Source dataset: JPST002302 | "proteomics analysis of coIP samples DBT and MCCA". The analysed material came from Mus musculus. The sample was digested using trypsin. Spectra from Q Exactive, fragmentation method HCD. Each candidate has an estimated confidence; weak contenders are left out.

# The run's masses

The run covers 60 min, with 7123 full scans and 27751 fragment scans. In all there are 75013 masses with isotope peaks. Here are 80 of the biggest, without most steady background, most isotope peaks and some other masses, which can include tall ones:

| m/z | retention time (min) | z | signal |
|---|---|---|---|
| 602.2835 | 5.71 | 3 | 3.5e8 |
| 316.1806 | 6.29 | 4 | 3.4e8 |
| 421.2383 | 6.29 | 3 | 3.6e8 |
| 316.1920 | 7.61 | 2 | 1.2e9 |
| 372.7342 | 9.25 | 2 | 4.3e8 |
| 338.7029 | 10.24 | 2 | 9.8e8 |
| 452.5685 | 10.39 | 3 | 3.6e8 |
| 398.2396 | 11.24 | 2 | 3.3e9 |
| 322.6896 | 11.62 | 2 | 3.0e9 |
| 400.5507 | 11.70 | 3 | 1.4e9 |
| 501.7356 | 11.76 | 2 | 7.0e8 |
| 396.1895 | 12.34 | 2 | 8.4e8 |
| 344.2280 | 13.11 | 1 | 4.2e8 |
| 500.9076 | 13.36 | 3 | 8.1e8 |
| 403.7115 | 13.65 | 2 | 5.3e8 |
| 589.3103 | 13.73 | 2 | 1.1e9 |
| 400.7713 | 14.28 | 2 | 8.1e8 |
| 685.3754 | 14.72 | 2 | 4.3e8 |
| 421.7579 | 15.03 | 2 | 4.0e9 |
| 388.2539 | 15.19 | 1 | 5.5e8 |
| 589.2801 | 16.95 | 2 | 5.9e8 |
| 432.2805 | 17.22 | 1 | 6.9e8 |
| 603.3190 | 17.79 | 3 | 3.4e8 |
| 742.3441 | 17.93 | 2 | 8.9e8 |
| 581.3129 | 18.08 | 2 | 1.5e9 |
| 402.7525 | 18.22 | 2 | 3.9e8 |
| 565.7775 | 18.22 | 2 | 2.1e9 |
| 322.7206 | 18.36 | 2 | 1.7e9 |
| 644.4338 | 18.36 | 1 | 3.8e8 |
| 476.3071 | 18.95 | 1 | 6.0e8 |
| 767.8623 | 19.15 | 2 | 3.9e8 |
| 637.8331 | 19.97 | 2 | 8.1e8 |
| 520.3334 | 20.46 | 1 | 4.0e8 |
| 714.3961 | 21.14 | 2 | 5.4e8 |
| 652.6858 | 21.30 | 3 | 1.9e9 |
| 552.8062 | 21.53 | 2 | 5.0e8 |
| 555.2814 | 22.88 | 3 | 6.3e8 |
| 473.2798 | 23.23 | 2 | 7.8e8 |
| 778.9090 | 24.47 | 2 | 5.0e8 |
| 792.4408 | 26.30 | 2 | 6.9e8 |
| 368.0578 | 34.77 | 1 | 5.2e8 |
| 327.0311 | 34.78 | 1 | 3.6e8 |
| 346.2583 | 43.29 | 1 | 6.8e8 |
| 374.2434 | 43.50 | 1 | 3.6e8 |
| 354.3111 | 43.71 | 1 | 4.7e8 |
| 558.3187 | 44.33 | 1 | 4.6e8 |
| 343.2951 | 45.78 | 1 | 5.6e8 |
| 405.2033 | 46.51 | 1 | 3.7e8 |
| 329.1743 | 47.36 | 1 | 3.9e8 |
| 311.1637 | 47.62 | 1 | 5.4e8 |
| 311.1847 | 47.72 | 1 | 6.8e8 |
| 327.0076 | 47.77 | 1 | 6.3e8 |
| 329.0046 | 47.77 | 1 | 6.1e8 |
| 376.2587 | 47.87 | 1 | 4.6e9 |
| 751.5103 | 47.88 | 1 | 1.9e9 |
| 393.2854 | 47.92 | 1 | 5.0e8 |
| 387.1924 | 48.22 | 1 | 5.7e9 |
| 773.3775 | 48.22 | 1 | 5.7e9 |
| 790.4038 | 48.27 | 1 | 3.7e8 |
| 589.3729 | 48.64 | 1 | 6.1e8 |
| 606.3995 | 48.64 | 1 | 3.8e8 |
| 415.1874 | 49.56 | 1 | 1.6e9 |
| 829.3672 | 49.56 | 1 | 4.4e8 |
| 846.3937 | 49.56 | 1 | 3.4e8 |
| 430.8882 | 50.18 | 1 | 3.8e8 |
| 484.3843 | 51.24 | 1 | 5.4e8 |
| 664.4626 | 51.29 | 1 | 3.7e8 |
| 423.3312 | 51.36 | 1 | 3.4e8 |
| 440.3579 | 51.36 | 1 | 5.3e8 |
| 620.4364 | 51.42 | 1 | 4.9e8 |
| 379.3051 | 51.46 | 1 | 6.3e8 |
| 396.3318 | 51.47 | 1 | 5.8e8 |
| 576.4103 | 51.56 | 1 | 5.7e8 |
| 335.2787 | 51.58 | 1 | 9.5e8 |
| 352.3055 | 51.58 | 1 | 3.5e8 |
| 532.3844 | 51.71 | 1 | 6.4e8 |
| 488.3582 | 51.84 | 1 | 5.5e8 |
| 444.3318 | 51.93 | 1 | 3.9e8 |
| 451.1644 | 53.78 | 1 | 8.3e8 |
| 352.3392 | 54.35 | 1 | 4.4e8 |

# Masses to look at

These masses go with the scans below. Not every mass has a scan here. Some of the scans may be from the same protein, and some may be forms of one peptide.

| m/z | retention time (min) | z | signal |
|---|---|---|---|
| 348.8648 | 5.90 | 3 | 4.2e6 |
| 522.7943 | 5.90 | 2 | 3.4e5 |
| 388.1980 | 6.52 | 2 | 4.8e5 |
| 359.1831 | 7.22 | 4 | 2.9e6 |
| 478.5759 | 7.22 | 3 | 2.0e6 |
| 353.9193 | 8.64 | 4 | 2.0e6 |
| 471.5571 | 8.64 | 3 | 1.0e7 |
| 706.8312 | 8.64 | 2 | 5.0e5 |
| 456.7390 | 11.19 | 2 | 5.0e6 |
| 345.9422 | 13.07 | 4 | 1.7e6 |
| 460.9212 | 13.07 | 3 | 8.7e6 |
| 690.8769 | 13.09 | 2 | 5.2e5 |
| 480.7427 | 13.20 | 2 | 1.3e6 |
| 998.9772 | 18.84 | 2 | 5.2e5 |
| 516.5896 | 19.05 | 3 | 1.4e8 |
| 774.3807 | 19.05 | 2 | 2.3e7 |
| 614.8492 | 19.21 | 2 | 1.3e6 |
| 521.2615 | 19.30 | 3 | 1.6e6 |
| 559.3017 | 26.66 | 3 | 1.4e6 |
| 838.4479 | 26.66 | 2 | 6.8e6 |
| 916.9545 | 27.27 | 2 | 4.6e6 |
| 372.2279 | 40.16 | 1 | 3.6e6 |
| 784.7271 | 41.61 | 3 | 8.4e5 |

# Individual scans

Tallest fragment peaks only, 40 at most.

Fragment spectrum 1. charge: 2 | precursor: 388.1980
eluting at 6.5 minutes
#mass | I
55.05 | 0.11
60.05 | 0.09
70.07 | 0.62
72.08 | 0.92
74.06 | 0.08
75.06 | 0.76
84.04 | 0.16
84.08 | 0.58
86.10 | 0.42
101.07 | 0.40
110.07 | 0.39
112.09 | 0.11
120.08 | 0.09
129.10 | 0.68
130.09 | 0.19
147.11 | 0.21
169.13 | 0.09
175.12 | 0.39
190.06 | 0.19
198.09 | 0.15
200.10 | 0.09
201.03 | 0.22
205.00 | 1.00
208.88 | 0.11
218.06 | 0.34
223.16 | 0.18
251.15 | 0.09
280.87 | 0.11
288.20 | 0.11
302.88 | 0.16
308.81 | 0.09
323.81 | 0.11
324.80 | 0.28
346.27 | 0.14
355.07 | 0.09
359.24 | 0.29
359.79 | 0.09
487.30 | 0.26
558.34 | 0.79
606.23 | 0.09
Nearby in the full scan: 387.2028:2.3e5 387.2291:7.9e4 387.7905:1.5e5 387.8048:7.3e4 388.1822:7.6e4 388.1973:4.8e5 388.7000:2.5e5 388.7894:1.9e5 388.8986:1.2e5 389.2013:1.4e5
Peptide candidates:
1. GC[Carbamidomethyl]AQALR, probability 90%
Source protein: Adenosylhomocysteinase (Ahcy, P50247)
Peaks accounted for: 175.12 = y1 | 288.20 = y2 | 359.24 = y3 | 487.30 = y4 | 558.34 = y5 | 218.06 = b2 | 190.06 = a2 | 84.04 = Q-NH3 immonium | 86.10 = L/I immonium | 101.07 = Q immonium | 112.09 = R-NH3 immonium

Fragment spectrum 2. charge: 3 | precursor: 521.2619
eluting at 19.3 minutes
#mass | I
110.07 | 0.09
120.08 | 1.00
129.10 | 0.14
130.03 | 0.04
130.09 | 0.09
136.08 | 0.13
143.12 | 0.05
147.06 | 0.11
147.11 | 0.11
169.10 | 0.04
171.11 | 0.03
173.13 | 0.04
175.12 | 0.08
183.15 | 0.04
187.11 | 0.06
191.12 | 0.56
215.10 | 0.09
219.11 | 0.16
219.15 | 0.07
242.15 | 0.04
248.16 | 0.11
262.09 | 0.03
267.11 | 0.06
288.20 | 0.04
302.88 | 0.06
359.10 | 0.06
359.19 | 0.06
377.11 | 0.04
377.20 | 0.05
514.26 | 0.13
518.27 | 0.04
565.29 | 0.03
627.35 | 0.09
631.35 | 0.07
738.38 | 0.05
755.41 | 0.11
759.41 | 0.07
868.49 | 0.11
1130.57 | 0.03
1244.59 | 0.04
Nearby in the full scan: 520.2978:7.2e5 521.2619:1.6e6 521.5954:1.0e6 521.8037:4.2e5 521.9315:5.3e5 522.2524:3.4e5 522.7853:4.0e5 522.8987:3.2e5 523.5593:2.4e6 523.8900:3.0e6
Peptide candidates:
1. AFVDSC[Propionamide]LQLHETK, probability 75%
2. none of these, probability 25%
Source protein: Long-chain specific acyl-CoA dehydrogenase, mitochondrial (Acadl, P51174), if the peptide is right
Peaks accounted for: 147.11 = y1 | 248.16 = y2 | 377.20 = y3 | 514.26 = y4 | 627.35 = y5 | 755.41 = y6 | 868.49 = y7 | 565.29 = y9++ | 1244.59 = y10 | 219.11 = b2 | 129.10 = y1-H2O | 130.09 = y1-NH3 | 359.19 = y3-H2O | 738.38 = y6-NH3 | 191.12 = a2 | 187.11 = int(VD-CO) | 215.10 = int(VD) | 242.15 = int(LQ) | 262.09 = int(SC[Propionamide]) | 267.11 = int(HE) | 359.10 = int(DSC[Propionamide]-H2O) | 377.11 = int(DSC[Propionamide]) | 110.07 = H immonium | 120.08 = F immonium

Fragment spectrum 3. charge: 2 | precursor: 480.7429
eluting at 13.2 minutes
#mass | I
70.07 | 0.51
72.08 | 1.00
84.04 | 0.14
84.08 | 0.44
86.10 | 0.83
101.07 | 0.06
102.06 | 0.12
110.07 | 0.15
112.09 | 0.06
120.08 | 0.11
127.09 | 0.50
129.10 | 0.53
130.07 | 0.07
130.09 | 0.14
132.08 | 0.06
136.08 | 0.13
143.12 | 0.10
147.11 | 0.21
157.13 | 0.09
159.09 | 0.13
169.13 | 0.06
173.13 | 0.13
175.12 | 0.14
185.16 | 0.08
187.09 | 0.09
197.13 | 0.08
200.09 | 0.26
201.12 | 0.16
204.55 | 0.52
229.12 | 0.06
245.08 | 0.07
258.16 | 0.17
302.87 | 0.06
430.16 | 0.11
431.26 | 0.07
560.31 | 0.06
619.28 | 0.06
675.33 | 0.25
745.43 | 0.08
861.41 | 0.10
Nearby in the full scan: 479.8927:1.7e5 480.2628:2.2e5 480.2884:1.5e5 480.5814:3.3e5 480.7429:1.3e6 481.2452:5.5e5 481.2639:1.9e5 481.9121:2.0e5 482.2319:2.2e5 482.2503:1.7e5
Peptide candidates:
1. VWDEANVK, probability 99%
Source protein: Serine dehydratase-like (Sdsl, Q8R238)
Peaks accounted for: 147.11 = y1 | 431.26 = y4 | 560.31 = y5 | 675.33 = y6 | 861.41 = y7 | 129.10 = y1-H2O | 130.09 = y1-NH3 | 258.16 = a2 | 430.16 = int(DEAN) | 72.08 = V immonium | 84.04 = E-H2O immonium | 84.08 = K-NH3 immonium | 102.06 = E immonium | 159.09 = W immonium

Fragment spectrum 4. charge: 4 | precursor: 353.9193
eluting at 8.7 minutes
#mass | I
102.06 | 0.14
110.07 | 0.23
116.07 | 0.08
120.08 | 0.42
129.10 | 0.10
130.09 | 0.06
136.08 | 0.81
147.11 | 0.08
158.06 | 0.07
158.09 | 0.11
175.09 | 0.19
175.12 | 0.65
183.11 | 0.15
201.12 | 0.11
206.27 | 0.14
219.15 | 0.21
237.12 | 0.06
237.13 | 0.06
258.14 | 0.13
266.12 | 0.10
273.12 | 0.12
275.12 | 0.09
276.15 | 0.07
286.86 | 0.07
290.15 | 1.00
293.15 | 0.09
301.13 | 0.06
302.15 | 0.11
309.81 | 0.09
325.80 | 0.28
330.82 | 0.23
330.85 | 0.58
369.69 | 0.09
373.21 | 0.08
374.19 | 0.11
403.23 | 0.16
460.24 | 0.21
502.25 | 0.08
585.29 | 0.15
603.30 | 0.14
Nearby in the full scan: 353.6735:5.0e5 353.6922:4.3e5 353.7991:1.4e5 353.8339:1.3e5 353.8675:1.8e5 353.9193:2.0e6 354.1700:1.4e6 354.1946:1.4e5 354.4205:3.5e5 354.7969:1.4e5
Peptide candidates:
1. VHHQTYEDIDR, probability 99%
Source protein: Small ribosomal subunit protein mS22 (Mrps22, Q9CXW2)
Peaks accounted for: 175.12 = y1 | 290.15 = y2 | 403.23 = y3 | 237.13 = b2 | 374.19 = b3 | 502.25 = b4 | 603.30 = b5 | 302.15 = b5++ | 158.09 = y1-NH3 | 273.12 = y2-NH3 | 585.29 = b5-H2O | 293.15 = b5-H2O++ | 266.12 = int(HQ) | 275.12 = int(HH) | 102.06 = E immonium | 110.07 = H immonium | 136.08 = Y immonium

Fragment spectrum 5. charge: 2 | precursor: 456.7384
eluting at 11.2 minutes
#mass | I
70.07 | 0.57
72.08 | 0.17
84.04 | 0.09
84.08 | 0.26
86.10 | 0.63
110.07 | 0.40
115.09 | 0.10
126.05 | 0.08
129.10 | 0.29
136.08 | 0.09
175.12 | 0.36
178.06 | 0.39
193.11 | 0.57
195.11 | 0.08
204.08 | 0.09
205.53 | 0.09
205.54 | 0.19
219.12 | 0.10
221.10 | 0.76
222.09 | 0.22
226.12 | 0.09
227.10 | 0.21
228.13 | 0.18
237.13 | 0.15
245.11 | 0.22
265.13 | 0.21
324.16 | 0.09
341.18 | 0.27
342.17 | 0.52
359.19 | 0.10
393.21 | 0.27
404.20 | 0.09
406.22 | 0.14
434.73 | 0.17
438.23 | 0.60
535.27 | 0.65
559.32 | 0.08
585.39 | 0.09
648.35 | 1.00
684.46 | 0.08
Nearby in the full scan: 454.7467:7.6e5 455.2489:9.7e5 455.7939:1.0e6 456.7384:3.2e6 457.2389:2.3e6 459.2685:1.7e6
Peptide candidates:
1. [Delta:H(2)C(2)]-THIC[Carbamidomethyl]VTR, probability 65%
2. none of these, probability 35%
Source protein: Long-chain specific acyl-CoA dehydrogenase, mitochondrial (Acadl, P51174), if the peptide is right
Peaks accounted for: 175.12 = y1 | 535.27 = y4 | 648.35 = y5 | 393.21 = y6++ | 265.13 = b2 | 237.13 = a2 | 72.08 = V immonium | 86.10 = L/I immonium | 110.07 = H immonium

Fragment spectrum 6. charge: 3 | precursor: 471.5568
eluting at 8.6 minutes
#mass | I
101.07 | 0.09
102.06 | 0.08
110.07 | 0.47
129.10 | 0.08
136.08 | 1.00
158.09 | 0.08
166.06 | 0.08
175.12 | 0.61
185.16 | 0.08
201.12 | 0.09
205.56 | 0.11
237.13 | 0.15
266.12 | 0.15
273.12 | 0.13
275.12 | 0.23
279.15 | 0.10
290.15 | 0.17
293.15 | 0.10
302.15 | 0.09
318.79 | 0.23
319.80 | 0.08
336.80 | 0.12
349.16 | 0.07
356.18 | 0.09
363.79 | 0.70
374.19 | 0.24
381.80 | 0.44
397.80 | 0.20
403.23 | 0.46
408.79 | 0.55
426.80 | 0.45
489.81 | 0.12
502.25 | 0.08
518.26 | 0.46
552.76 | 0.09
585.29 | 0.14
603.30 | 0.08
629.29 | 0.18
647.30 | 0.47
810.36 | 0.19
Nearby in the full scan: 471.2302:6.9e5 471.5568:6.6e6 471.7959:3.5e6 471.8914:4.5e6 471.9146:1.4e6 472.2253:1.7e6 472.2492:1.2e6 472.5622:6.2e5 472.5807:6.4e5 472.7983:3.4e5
The same neutral mass as scan 4, at another charge and at about the same time. The peaks in common include that scan's b2, b3, b4, b5, b5++, y1, y2 and y3.
Peptide candidates:
1. VHHQTYEDIDR, probability 99%
Source protein: Small ribosomal subunit protein mS22 (Mrps22, Q9CXW2)
Peaks accounted for: 175.12 = y1 | 290.15 = y2 | 403.23 = y3 | 518.26 = y4 | 647.30 = y5 | 810.36 = y6 | 237.13 = b2 | 374.19 = b3 | 502.25 = b4 | 603.30 = b5 | 302.15 = b5++ | 158.09 = y1-NH3 | 273.12 = y2-NH3 | 629.29 = y5-H2O | 356.18 = b3-H2O | 585.29 = b5-H2O | 293.15 = b5-H2O++ | 266.12 = int(HQ) | 275.12 = int(HH) | 101.07 = Q immonium | 102.06 = E immonium | 110.07 = H immonium | 136.08 = Y immonium

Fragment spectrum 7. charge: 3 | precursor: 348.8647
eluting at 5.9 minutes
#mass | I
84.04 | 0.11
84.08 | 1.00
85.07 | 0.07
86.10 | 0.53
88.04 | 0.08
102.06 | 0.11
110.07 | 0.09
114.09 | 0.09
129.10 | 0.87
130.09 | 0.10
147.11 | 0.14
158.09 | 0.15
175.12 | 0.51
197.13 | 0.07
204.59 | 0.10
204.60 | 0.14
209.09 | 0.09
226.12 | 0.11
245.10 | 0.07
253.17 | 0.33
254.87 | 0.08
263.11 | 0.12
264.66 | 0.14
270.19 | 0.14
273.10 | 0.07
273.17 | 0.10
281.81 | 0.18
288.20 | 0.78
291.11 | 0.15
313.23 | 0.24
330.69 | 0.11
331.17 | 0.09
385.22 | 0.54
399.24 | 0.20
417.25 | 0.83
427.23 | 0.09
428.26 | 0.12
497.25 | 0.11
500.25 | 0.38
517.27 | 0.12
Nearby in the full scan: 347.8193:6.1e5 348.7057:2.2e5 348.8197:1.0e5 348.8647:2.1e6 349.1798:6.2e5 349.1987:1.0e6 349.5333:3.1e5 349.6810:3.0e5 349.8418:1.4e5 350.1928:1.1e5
Peptide candidates:
1. LRDDKELR, probability 99%
Source protein: Fumarylacetoacetase (Fah, P35505)
Peaks accounted for: 175.12 = y1 | 288.20 = y2 | 417.25 = y3 | 273.17 = y4++ | 330.69 = y5++ | 270.19 = b2 | 385.22 = b3 | 500.25 = b4 | 158.09 = y1-NH3 | 399.24 = y3-H2O | 264.66 = y4-NH3++ | 253.17 = b2-NH3 | 427.23 = b7-NH3++ | 84.04 = E-H2O immonium | 84.08 = K-NH3 immonium | 86.10 = L/I immonium | 88.04 = D immonium | 102.06 = E immonium

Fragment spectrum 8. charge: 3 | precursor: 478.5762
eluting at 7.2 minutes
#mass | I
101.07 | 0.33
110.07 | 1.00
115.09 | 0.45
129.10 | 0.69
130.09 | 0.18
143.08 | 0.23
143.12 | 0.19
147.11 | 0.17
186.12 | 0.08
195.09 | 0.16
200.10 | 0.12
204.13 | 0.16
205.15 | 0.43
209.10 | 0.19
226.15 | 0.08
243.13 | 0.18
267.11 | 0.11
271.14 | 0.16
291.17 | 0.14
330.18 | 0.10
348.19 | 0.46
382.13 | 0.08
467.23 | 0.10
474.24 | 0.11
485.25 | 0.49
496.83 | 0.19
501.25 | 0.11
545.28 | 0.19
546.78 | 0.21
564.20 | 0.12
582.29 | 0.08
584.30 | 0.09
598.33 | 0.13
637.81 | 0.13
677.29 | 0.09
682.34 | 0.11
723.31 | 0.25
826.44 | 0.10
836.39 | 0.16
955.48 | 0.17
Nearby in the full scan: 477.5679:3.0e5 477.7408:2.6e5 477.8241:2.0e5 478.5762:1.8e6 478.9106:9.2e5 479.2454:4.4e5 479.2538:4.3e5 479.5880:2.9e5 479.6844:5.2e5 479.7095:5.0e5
Peptide candidates:
1. AAQAHEDIIHGSGK, probability 99%
Source protein: Quinone oxidoreductase (Cryz, P47199)
Peaks accounted for: 147.11 = y1 | 204.13 = y2 | 291.17 = y3 | 348.19 = y4 | 485.25 = y5 | 243.13 = y5++ | 598.33 = y6 | 826.44 = y8 | 955.48 = y9 | 546.78 = y10++ | 582.29 = y11++ | 143.08 = b2 | 271.14 = b3 | 723.31 = b7 | 836.39 = b8 | 129.10 = y1-H2O | 130.09 = y1-NH3 | 186.12 = y2-H2O | 330.18 = y4-H2O | 467.23 = y5-H2O | 637.81 = y12-NH3++ | 115.09 = a2 | 195.09 = int(HG) | 200.10 = int(AQ) | 209.10 = int(AH) | 267.11 = int(HE) | 382.13 = int(HED) | 101.07 = Q immonium | 110.07 = H immonium

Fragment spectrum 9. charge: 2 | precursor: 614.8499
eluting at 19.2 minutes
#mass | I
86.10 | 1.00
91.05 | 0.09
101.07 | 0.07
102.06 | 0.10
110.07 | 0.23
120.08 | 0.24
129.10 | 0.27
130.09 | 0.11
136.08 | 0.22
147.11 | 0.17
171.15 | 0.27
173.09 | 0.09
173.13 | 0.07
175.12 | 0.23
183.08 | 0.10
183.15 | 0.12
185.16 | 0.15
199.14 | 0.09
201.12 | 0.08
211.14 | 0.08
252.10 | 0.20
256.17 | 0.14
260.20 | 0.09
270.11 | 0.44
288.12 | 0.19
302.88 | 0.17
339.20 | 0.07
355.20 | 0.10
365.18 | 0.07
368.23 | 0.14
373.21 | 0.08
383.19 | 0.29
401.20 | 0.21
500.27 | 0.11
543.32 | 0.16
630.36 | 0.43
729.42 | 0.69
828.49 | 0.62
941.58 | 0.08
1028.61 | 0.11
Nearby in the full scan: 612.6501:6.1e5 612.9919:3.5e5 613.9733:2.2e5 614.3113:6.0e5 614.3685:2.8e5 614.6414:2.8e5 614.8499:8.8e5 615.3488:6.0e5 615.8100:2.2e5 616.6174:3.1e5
Peptide candidates:
1. [Acetyl]-ASSIVVSGTPIR, probability 90%
Source protein: Fumarylacetoacetase (Fah, P35505)
Peaks accounted for: 175.12 = y1 | 543.32 = y5 | 630.36 = y6 | 729.42 = y7 | 828.49 = y8 | 941.58 = y9 | 1028.61 = y10 | 288.12 = b3 | 401.20 = b4 | 500.27 = b5 | 368.23 = y3-NH3 | 183.08 = b2-H2O | 270.11 = b3-H2O | 383.19 = b4-H2O | 173.09 = a2 | 373.21 = a4 | 171.15 = int(VV-CO) | 173.13 = int(SI-CO) | 183.15 = int(PI-CO) | 199.14 = int(VV) | 201.12 = int(SI) | 211.14 = int(PI) | 86.10 = L/I immonium

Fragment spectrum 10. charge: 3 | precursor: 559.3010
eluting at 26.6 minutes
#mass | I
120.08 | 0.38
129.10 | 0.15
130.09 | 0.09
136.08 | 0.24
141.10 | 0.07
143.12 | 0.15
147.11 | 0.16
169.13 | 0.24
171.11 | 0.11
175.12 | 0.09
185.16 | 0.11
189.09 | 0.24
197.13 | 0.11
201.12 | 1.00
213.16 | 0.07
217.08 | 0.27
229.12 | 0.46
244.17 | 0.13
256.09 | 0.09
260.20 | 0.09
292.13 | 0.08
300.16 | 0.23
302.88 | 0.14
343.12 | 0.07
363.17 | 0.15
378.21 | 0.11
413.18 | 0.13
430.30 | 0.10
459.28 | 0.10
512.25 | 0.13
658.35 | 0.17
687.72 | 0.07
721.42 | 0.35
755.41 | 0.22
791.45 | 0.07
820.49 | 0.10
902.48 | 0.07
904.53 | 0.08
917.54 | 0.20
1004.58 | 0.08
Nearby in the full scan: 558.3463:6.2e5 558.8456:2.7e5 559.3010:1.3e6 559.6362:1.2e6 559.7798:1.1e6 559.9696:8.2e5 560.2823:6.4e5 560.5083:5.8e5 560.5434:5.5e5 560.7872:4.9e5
Peptide candidates:
1. DLAVDSASPVYQAVIK, probability 99%
Source protein: LIM domain-binding protein 3 (Ldb3, Q9JKS4)
Peaks accounted for: 147.11 = y1 | 260.20 = y2 | 430.30 = y4 | 721.42 = y6 | 820.49 = y7 | 917.54 = y8 | 459.28 = y8++ | 1004.58 = y9 | 229.12 = b2 | 300.16 = b3 | 129.10 = y1-H2O | 130.09 = y1-NH3 | 201.12 = a2 | 143.12 = int(AV-CO) | 169.13 = int(PV-CO) | 171.11 = int(AV) | 185.16 = int(VI-CO) | 197.13 = int(PV) | 213.16 = int(VI) | 292.13 = int(YQ) | 363.17 = int(YQA) | 658.35 = int(PVYQAV) | 136.08 = Y immonium

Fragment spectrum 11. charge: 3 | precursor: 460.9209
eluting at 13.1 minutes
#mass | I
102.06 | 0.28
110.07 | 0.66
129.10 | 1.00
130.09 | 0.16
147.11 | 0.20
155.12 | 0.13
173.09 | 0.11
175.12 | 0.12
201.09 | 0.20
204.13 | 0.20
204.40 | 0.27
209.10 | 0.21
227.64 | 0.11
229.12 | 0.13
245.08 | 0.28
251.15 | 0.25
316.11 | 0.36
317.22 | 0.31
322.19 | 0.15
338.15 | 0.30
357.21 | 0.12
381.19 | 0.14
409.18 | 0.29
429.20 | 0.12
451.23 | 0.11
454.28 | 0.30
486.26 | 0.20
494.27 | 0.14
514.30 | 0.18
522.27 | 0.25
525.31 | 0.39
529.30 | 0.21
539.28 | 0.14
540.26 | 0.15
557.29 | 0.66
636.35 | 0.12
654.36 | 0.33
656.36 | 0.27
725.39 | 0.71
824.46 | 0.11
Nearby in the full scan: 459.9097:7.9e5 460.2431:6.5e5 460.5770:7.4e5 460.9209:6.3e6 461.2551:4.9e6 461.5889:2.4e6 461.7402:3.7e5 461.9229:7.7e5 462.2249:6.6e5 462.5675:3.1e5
Peptide candidates:
1. KLDEAVAEAHLGK, probability 99%
Source protein: Adenosylhomocysteinase (Ahcy, P50247)
Peaks accounted for: 147.11 = y1 | 204.13 = y2 | 317.22 = y3 | 454.28 = y4 | 227.64 = y4++ | 525.31 = y5 | 654.36 = y6 | 725.39 = y7 | 824.46 = y8 | 357.21 = b3 | 486.26 = b4 | 557.29 = b5 | 656.36 = b6 | 129.10 = y1-H2O | 130.09 = y1-NH3 | 636.35 = y6-H2O | 539.28 = b5-H2O | 540.26 = b5-NH3 | 529.30 = a5 | 173.09 = int(EA-CO) | 201.09 = int(EA) | 209.10 = int(AH) | 229.12 = int(LD) | 245.08 = int(DE) | 251.15 = int(HL) | 316.11 = int(DEA) | 322.19 = int(AHL) | 338.15 = int(EAH) | 409.18 = int(AEAH) | 429.20 = int(LDEA) | 451.23 = int(EAHL) | 102.06 = E immonium | 110.07 = H immonium

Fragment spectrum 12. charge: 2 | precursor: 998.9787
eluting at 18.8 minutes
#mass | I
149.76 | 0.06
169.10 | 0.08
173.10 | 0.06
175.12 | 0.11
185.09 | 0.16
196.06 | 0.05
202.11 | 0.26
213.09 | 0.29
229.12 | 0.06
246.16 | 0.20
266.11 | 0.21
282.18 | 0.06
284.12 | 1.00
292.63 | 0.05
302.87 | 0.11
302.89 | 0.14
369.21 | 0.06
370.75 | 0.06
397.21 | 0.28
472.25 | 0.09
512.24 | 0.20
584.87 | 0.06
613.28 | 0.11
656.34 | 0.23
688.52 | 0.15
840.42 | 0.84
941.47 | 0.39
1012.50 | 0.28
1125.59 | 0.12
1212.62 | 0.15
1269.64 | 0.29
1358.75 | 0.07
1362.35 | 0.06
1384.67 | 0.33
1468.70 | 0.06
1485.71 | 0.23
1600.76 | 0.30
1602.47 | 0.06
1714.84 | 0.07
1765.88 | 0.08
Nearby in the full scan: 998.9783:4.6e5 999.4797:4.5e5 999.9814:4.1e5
Peptide candidates:
1. DPALDTN[Deamidated]GSLATPSPSPEAR, probability 99%
Source protein: LIM domain-binding protein 3 (Ldb3, Q9JKS4)
Peaks accounted for: 175.12 = y1 | 246.16 = y2 | 472.25 = y4 | 656.34 = y6 | 840.42 = y8 | 941.47 = y9 | 1012.50 = y10 | 1125.59 = y11 | 1212.62 = y12 | 1269.64 = y13 | 1384.67 = y14 | 1485.71 = y15 | 1600.76 = y16 | 213.09 = b2 | 284.12 = b3 | 397.21 = b4 | 512.24 = b5 | 613.28 = b6 | 1468.70 = y15-NH3 | 266.11 = b3-H2O | 185.09 = a2 | 369.21 = a4 | 169.10 = int(PA) | 229.12 = int(LD) | 282.18 = int(PAL)

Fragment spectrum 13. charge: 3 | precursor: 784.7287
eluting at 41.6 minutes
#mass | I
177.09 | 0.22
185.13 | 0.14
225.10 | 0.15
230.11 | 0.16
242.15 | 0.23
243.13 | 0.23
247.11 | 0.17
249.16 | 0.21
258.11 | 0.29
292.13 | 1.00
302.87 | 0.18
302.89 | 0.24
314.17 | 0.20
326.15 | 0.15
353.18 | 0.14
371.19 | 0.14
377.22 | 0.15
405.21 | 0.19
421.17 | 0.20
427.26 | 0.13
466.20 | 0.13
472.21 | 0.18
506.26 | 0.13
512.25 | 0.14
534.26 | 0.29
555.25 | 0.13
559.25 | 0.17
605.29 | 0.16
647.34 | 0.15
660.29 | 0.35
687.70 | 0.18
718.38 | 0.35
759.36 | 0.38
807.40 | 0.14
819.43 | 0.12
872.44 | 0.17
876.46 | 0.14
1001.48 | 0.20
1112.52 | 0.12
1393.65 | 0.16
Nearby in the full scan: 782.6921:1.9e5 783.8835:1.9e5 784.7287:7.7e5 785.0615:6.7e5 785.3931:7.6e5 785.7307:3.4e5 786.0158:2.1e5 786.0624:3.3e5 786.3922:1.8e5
Peptide candidates:
1. GAYIELALQTYQEIVTSHSAAS, probability 99%
Source protein: Small ribosomal subunit protein mS22 (Mrps22, Q9CXW2)
Peaks accounted for: 177.09 = y2 | 472.21 = y5 | 559.25 = y6 | 660.29 = y7 | 759.36 = y8 | 872.44 = y9 | 1001.48 = y10 | 1393.65 = y13 | 292.13 = b3 | 405.21 = b4 | 534.26 = b5 | 647.34 = b6 | 718.38 = b7 | 230.11 = y3-H2O | 1112.52 = y11-NH3 | 377.22 = a4 | 506.26 = a5 | 185.13 = int(LA) | 225.10 = int(SH) | 242.15 = int(LQ) | 243.13 = int(IE) | 258.11 = int(QE) | 314.17 = int(ELA) | 326.15 = int(TSH) | 353.18 = int(QEI-H2O) | 371.19 = int(QEI) | 421.17 = int(YQE) | 427.26 = int(IELA)

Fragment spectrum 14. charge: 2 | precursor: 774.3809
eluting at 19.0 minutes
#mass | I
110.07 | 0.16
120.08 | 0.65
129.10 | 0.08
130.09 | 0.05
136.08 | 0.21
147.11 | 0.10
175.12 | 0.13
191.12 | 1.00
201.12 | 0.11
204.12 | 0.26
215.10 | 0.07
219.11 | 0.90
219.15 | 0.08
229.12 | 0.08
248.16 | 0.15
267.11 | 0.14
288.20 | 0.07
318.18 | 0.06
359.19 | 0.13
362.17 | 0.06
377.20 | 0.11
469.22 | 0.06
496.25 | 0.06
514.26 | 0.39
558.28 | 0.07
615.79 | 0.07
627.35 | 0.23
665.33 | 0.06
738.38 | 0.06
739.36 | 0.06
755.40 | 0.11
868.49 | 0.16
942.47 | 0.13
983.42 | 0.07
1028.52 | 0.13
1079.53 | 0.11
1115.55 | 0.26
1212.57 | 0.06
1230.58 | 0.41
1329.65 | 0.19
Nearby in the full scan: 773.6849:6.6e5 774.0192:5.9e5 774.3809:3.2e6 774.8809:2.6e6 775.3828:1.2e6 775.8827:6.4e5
Peptide candidates:
1. AFVDSC[Carbamidomethyl]LQLHETK, probability 99%
Source protein: Long-chain specific acyl-CoA dehydrogenase, mitochondrial (Acadl, P51174)
Peaks accounted for: 147.11 = y1 | 248.16 = y2 | 377.20 = y3 | 514.26 = y4 | 627.35 = y5 | 755.40 = y6 | 868.49 = y7 | 1028.52 = y8 | 1115.55 = y9 | 558.28 = y9++ | 1230.58 = y10 | 615.79 = y10++ | 1329.65 = y11 | 665.33 = y11++ | 219.11 = b2 | 318.18 = b3 | 129.10 = y1-H2O | 130.09 = y1-NH3 | 359.19 = y3-H2O | 496.25 = y4-H2O | 738.38 = y6-NH3 | 1212.57 = y10-H2O | 191.12 = a2 | 215.10 = int(VD) | 267.11 = int(HE) | 362.17 = int(FVD) | 110.07 = H immonium | 120.08 = F immonium

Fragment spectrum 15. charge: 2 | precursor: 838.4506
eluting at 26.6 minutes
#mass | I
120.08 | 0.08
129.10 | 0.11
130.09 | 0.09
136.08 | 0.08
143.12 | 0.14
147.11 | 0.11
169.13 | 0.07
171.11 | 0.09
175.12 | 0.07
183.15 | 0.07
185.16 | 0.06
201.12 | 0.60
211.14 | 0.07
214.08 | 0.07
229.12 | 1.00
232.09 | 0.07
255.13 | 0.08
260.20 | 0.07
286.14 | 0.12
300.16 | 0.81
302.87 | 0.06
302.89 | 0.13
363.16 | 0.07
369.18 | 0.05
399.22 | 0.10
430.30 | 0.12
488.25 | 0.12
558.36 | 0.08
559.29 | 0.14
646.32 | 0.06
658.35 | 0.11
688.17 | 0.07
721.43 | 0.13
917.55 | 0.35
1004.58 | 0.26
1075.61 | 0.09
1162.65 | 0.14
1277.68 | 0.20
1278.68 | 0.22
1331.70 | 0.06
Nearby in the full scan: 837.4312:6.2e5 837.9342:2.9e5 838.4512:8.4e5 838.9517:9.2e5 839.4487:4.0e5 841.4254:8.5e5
Same neutral mass as scan 10, at another charge and at about the same time. Shared peaks include that scan's b2, b3, y1, y2, y4, y6, y8 and y9.
Peptide candidates:
1. DLAVDSASPVYQAVIK, probability 99%
Source protein: LIM domain-binding protein 3 (Ldb3, Q9JKS4)
Peaks accounted for: 147.11 = y1 | 260.20 = y2 | 430.30 = y4 | 558.36 = y5 | 721.43 = y6 | 917.55 = y8 | 1004.58 = y9 | 1075.61 = y10 | 1162.65 = y11 | 1277.68 = y12 | 229.12 = b2 | 300.16 = b3 | 399.22 = b4 | 129.10 = y1-H2O | 130.09 = y1-NH3 | 201.12 = a2 | 143.12 = int(AV-CO) | 171.11 = int(AV) | 286.14 = int(AVD) | 363.16 = int(YQA) | 488.25 = int(PVYQ) | 559.29 = int(PVYQA) | 658.35 = int(PVYQAV) | 136.08 = Y immonium | 1278.68 = y12 isotope

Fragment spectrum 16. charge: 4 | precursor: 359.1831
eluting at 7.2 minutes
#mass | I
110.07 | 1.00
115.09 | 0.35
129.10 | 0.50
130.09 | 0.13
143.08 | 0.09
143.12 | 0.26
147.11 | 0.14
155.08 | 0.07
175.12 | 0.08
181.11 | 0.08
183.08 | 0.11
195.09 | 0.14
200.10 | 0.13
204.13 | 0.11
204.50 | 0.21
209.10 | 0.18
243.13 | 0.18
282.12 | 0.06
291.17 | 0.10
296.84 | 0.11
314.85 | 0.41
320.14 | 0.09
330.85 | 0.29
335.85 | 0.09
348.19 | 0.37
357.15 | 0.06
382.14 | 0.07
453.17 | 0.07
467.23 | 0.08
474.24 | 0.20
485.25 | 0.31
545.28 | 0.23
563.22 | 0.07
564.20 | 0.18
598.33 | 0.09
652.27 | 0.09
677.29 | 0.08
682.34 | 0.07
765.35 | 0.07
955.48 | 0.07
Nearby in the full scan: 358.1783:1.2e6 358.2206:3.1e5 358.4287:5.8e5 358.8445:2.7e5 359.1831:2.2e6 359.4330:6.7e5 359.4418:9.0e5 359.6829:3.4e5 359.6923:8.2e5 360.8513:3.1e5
Same neutral mass as scan 8, at another charge and at about the same time. Shared peaks include scan 8's y1, y2, y3, y4, y5, y5++, y6 and y9.
Peptide candidates:
1. AAQAHEDIIHGSGK, probability 99%
Source protein: Quinone oxidoreductase (Cryz, P47199)
Peaks accounted for: 147.11 = y1 | 204.13 = y2 | 291.17 = y3 | 348.19 = y4 | 485.25 = y5 | 243.13 = y5++ | 598.33 = y6 | 955.48 = y9 | 143.08 = b2 | 129.10 = y1-H2O | 130.09 = y1-NH3 | 467.23 = y5-H2O | 115.09 = a2 | 181.11 = int(AH-CO) | 195.09 = int(HG) | 200.10 = int(AQ) | 209.10 = int(AH) | 282.12 = int(HGS) | 382.14 = int(HED) | 453.17 = int(AHED) | 110.07 = H immonium

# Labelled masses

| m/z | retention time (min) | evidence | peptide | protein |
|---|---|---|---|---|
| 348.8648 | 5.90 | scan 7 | LRDDKELR | Fah |
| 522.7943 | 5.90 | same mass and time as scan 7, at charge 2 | LRDDKELR | Fah |
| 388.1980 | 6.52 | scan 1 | GC[Carbamidomethyl]AQALR | Ahcy |
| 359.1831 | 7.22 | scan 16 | AAQAHEDIIHGSGK | Cryz |
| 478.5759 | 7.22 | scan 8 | AAQAHEDIIHGSGK | Cryz |
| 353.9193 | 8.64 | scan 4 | VHHQTYEDIDR | Mrps22 |
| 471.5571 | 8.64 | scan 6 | VHHQTYEDIDR | Mrps22 |
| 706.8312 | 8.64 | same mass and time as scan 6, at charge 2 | VHHQTYEDIDR | Mrps22 |
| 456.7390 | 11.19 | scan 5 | [Delta:H(2)C(2)]-THIC[Carbamidomethyl]VTR (uncertain) | Acadl, if the peptide is right |
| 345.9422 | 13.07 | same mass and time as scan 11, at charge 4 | KLDEAVAEAHLGK | Ahcy |
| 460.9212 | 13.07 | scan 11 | KLDEAVAEAHLGK | Ahcy |
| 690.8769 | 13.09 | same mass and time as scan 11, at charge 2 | KLDEAVAEAHLGK | Ahcy |
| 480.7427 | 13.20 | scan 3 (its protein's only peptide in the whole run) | VWDEANVK | Sdsl (rests on one peptide) |
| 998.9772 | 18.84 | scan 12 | DPALDTN[Deamidated]GSLATPSPSPEAR | Ldb3 |
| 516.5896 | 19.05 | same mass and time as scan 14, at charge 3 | AFVDSC[Carbamidomethyl]LQLHETK | Acadl |
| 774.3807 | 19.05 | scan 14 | AFVDSC[Carbamidomethyl]LQLHETK | Acadl |
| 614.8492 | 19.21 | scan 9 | [Acetyl]-ASSIVVSGTPIR | Fah |
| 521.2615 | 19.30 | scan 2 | AFVDSC[Propionamide]LQLHETK (uncertain) | Acadl, if the peptide is right |
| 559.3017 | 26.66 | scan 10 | DLAVDSASPVYQAVIK | Ldb3 |
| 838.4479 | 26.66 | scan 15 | DLAVDSASPVYQAVIK | Ldb3 |
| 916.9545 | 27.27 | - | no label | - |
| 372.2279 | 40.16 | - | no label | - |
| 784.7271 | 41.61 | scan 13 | GAYIELALQTYQEIVTSHSAAS | Mrps22 |

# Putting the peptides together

- Scans 1 and 11: 2 peptides of Adenosylhomocysteinase (Ahcy, P50247). These scans cover residues 227-233 and 389-401 of its 432 residues.
- Scans 4, 6 and 13: 2 peptides of Small ribosomal subunit protein mS22 (Mrps22, Q9CXW2). These scans cover residues 244-254 and 338-359 of its 359 residues.
- Scans 7 and 9: 2 peptides of Fumarylacetoacetase (Fah, P35505). These scans cover residues 96-103 and 163-174 of its 419 residues.
- Scans 10, 12 and 15: 2 peptides of LIM domain-binding protein 3 (Ldb3, Q9JKS4). These scans cover residues 108-127 and 233-248 of its 723 residues.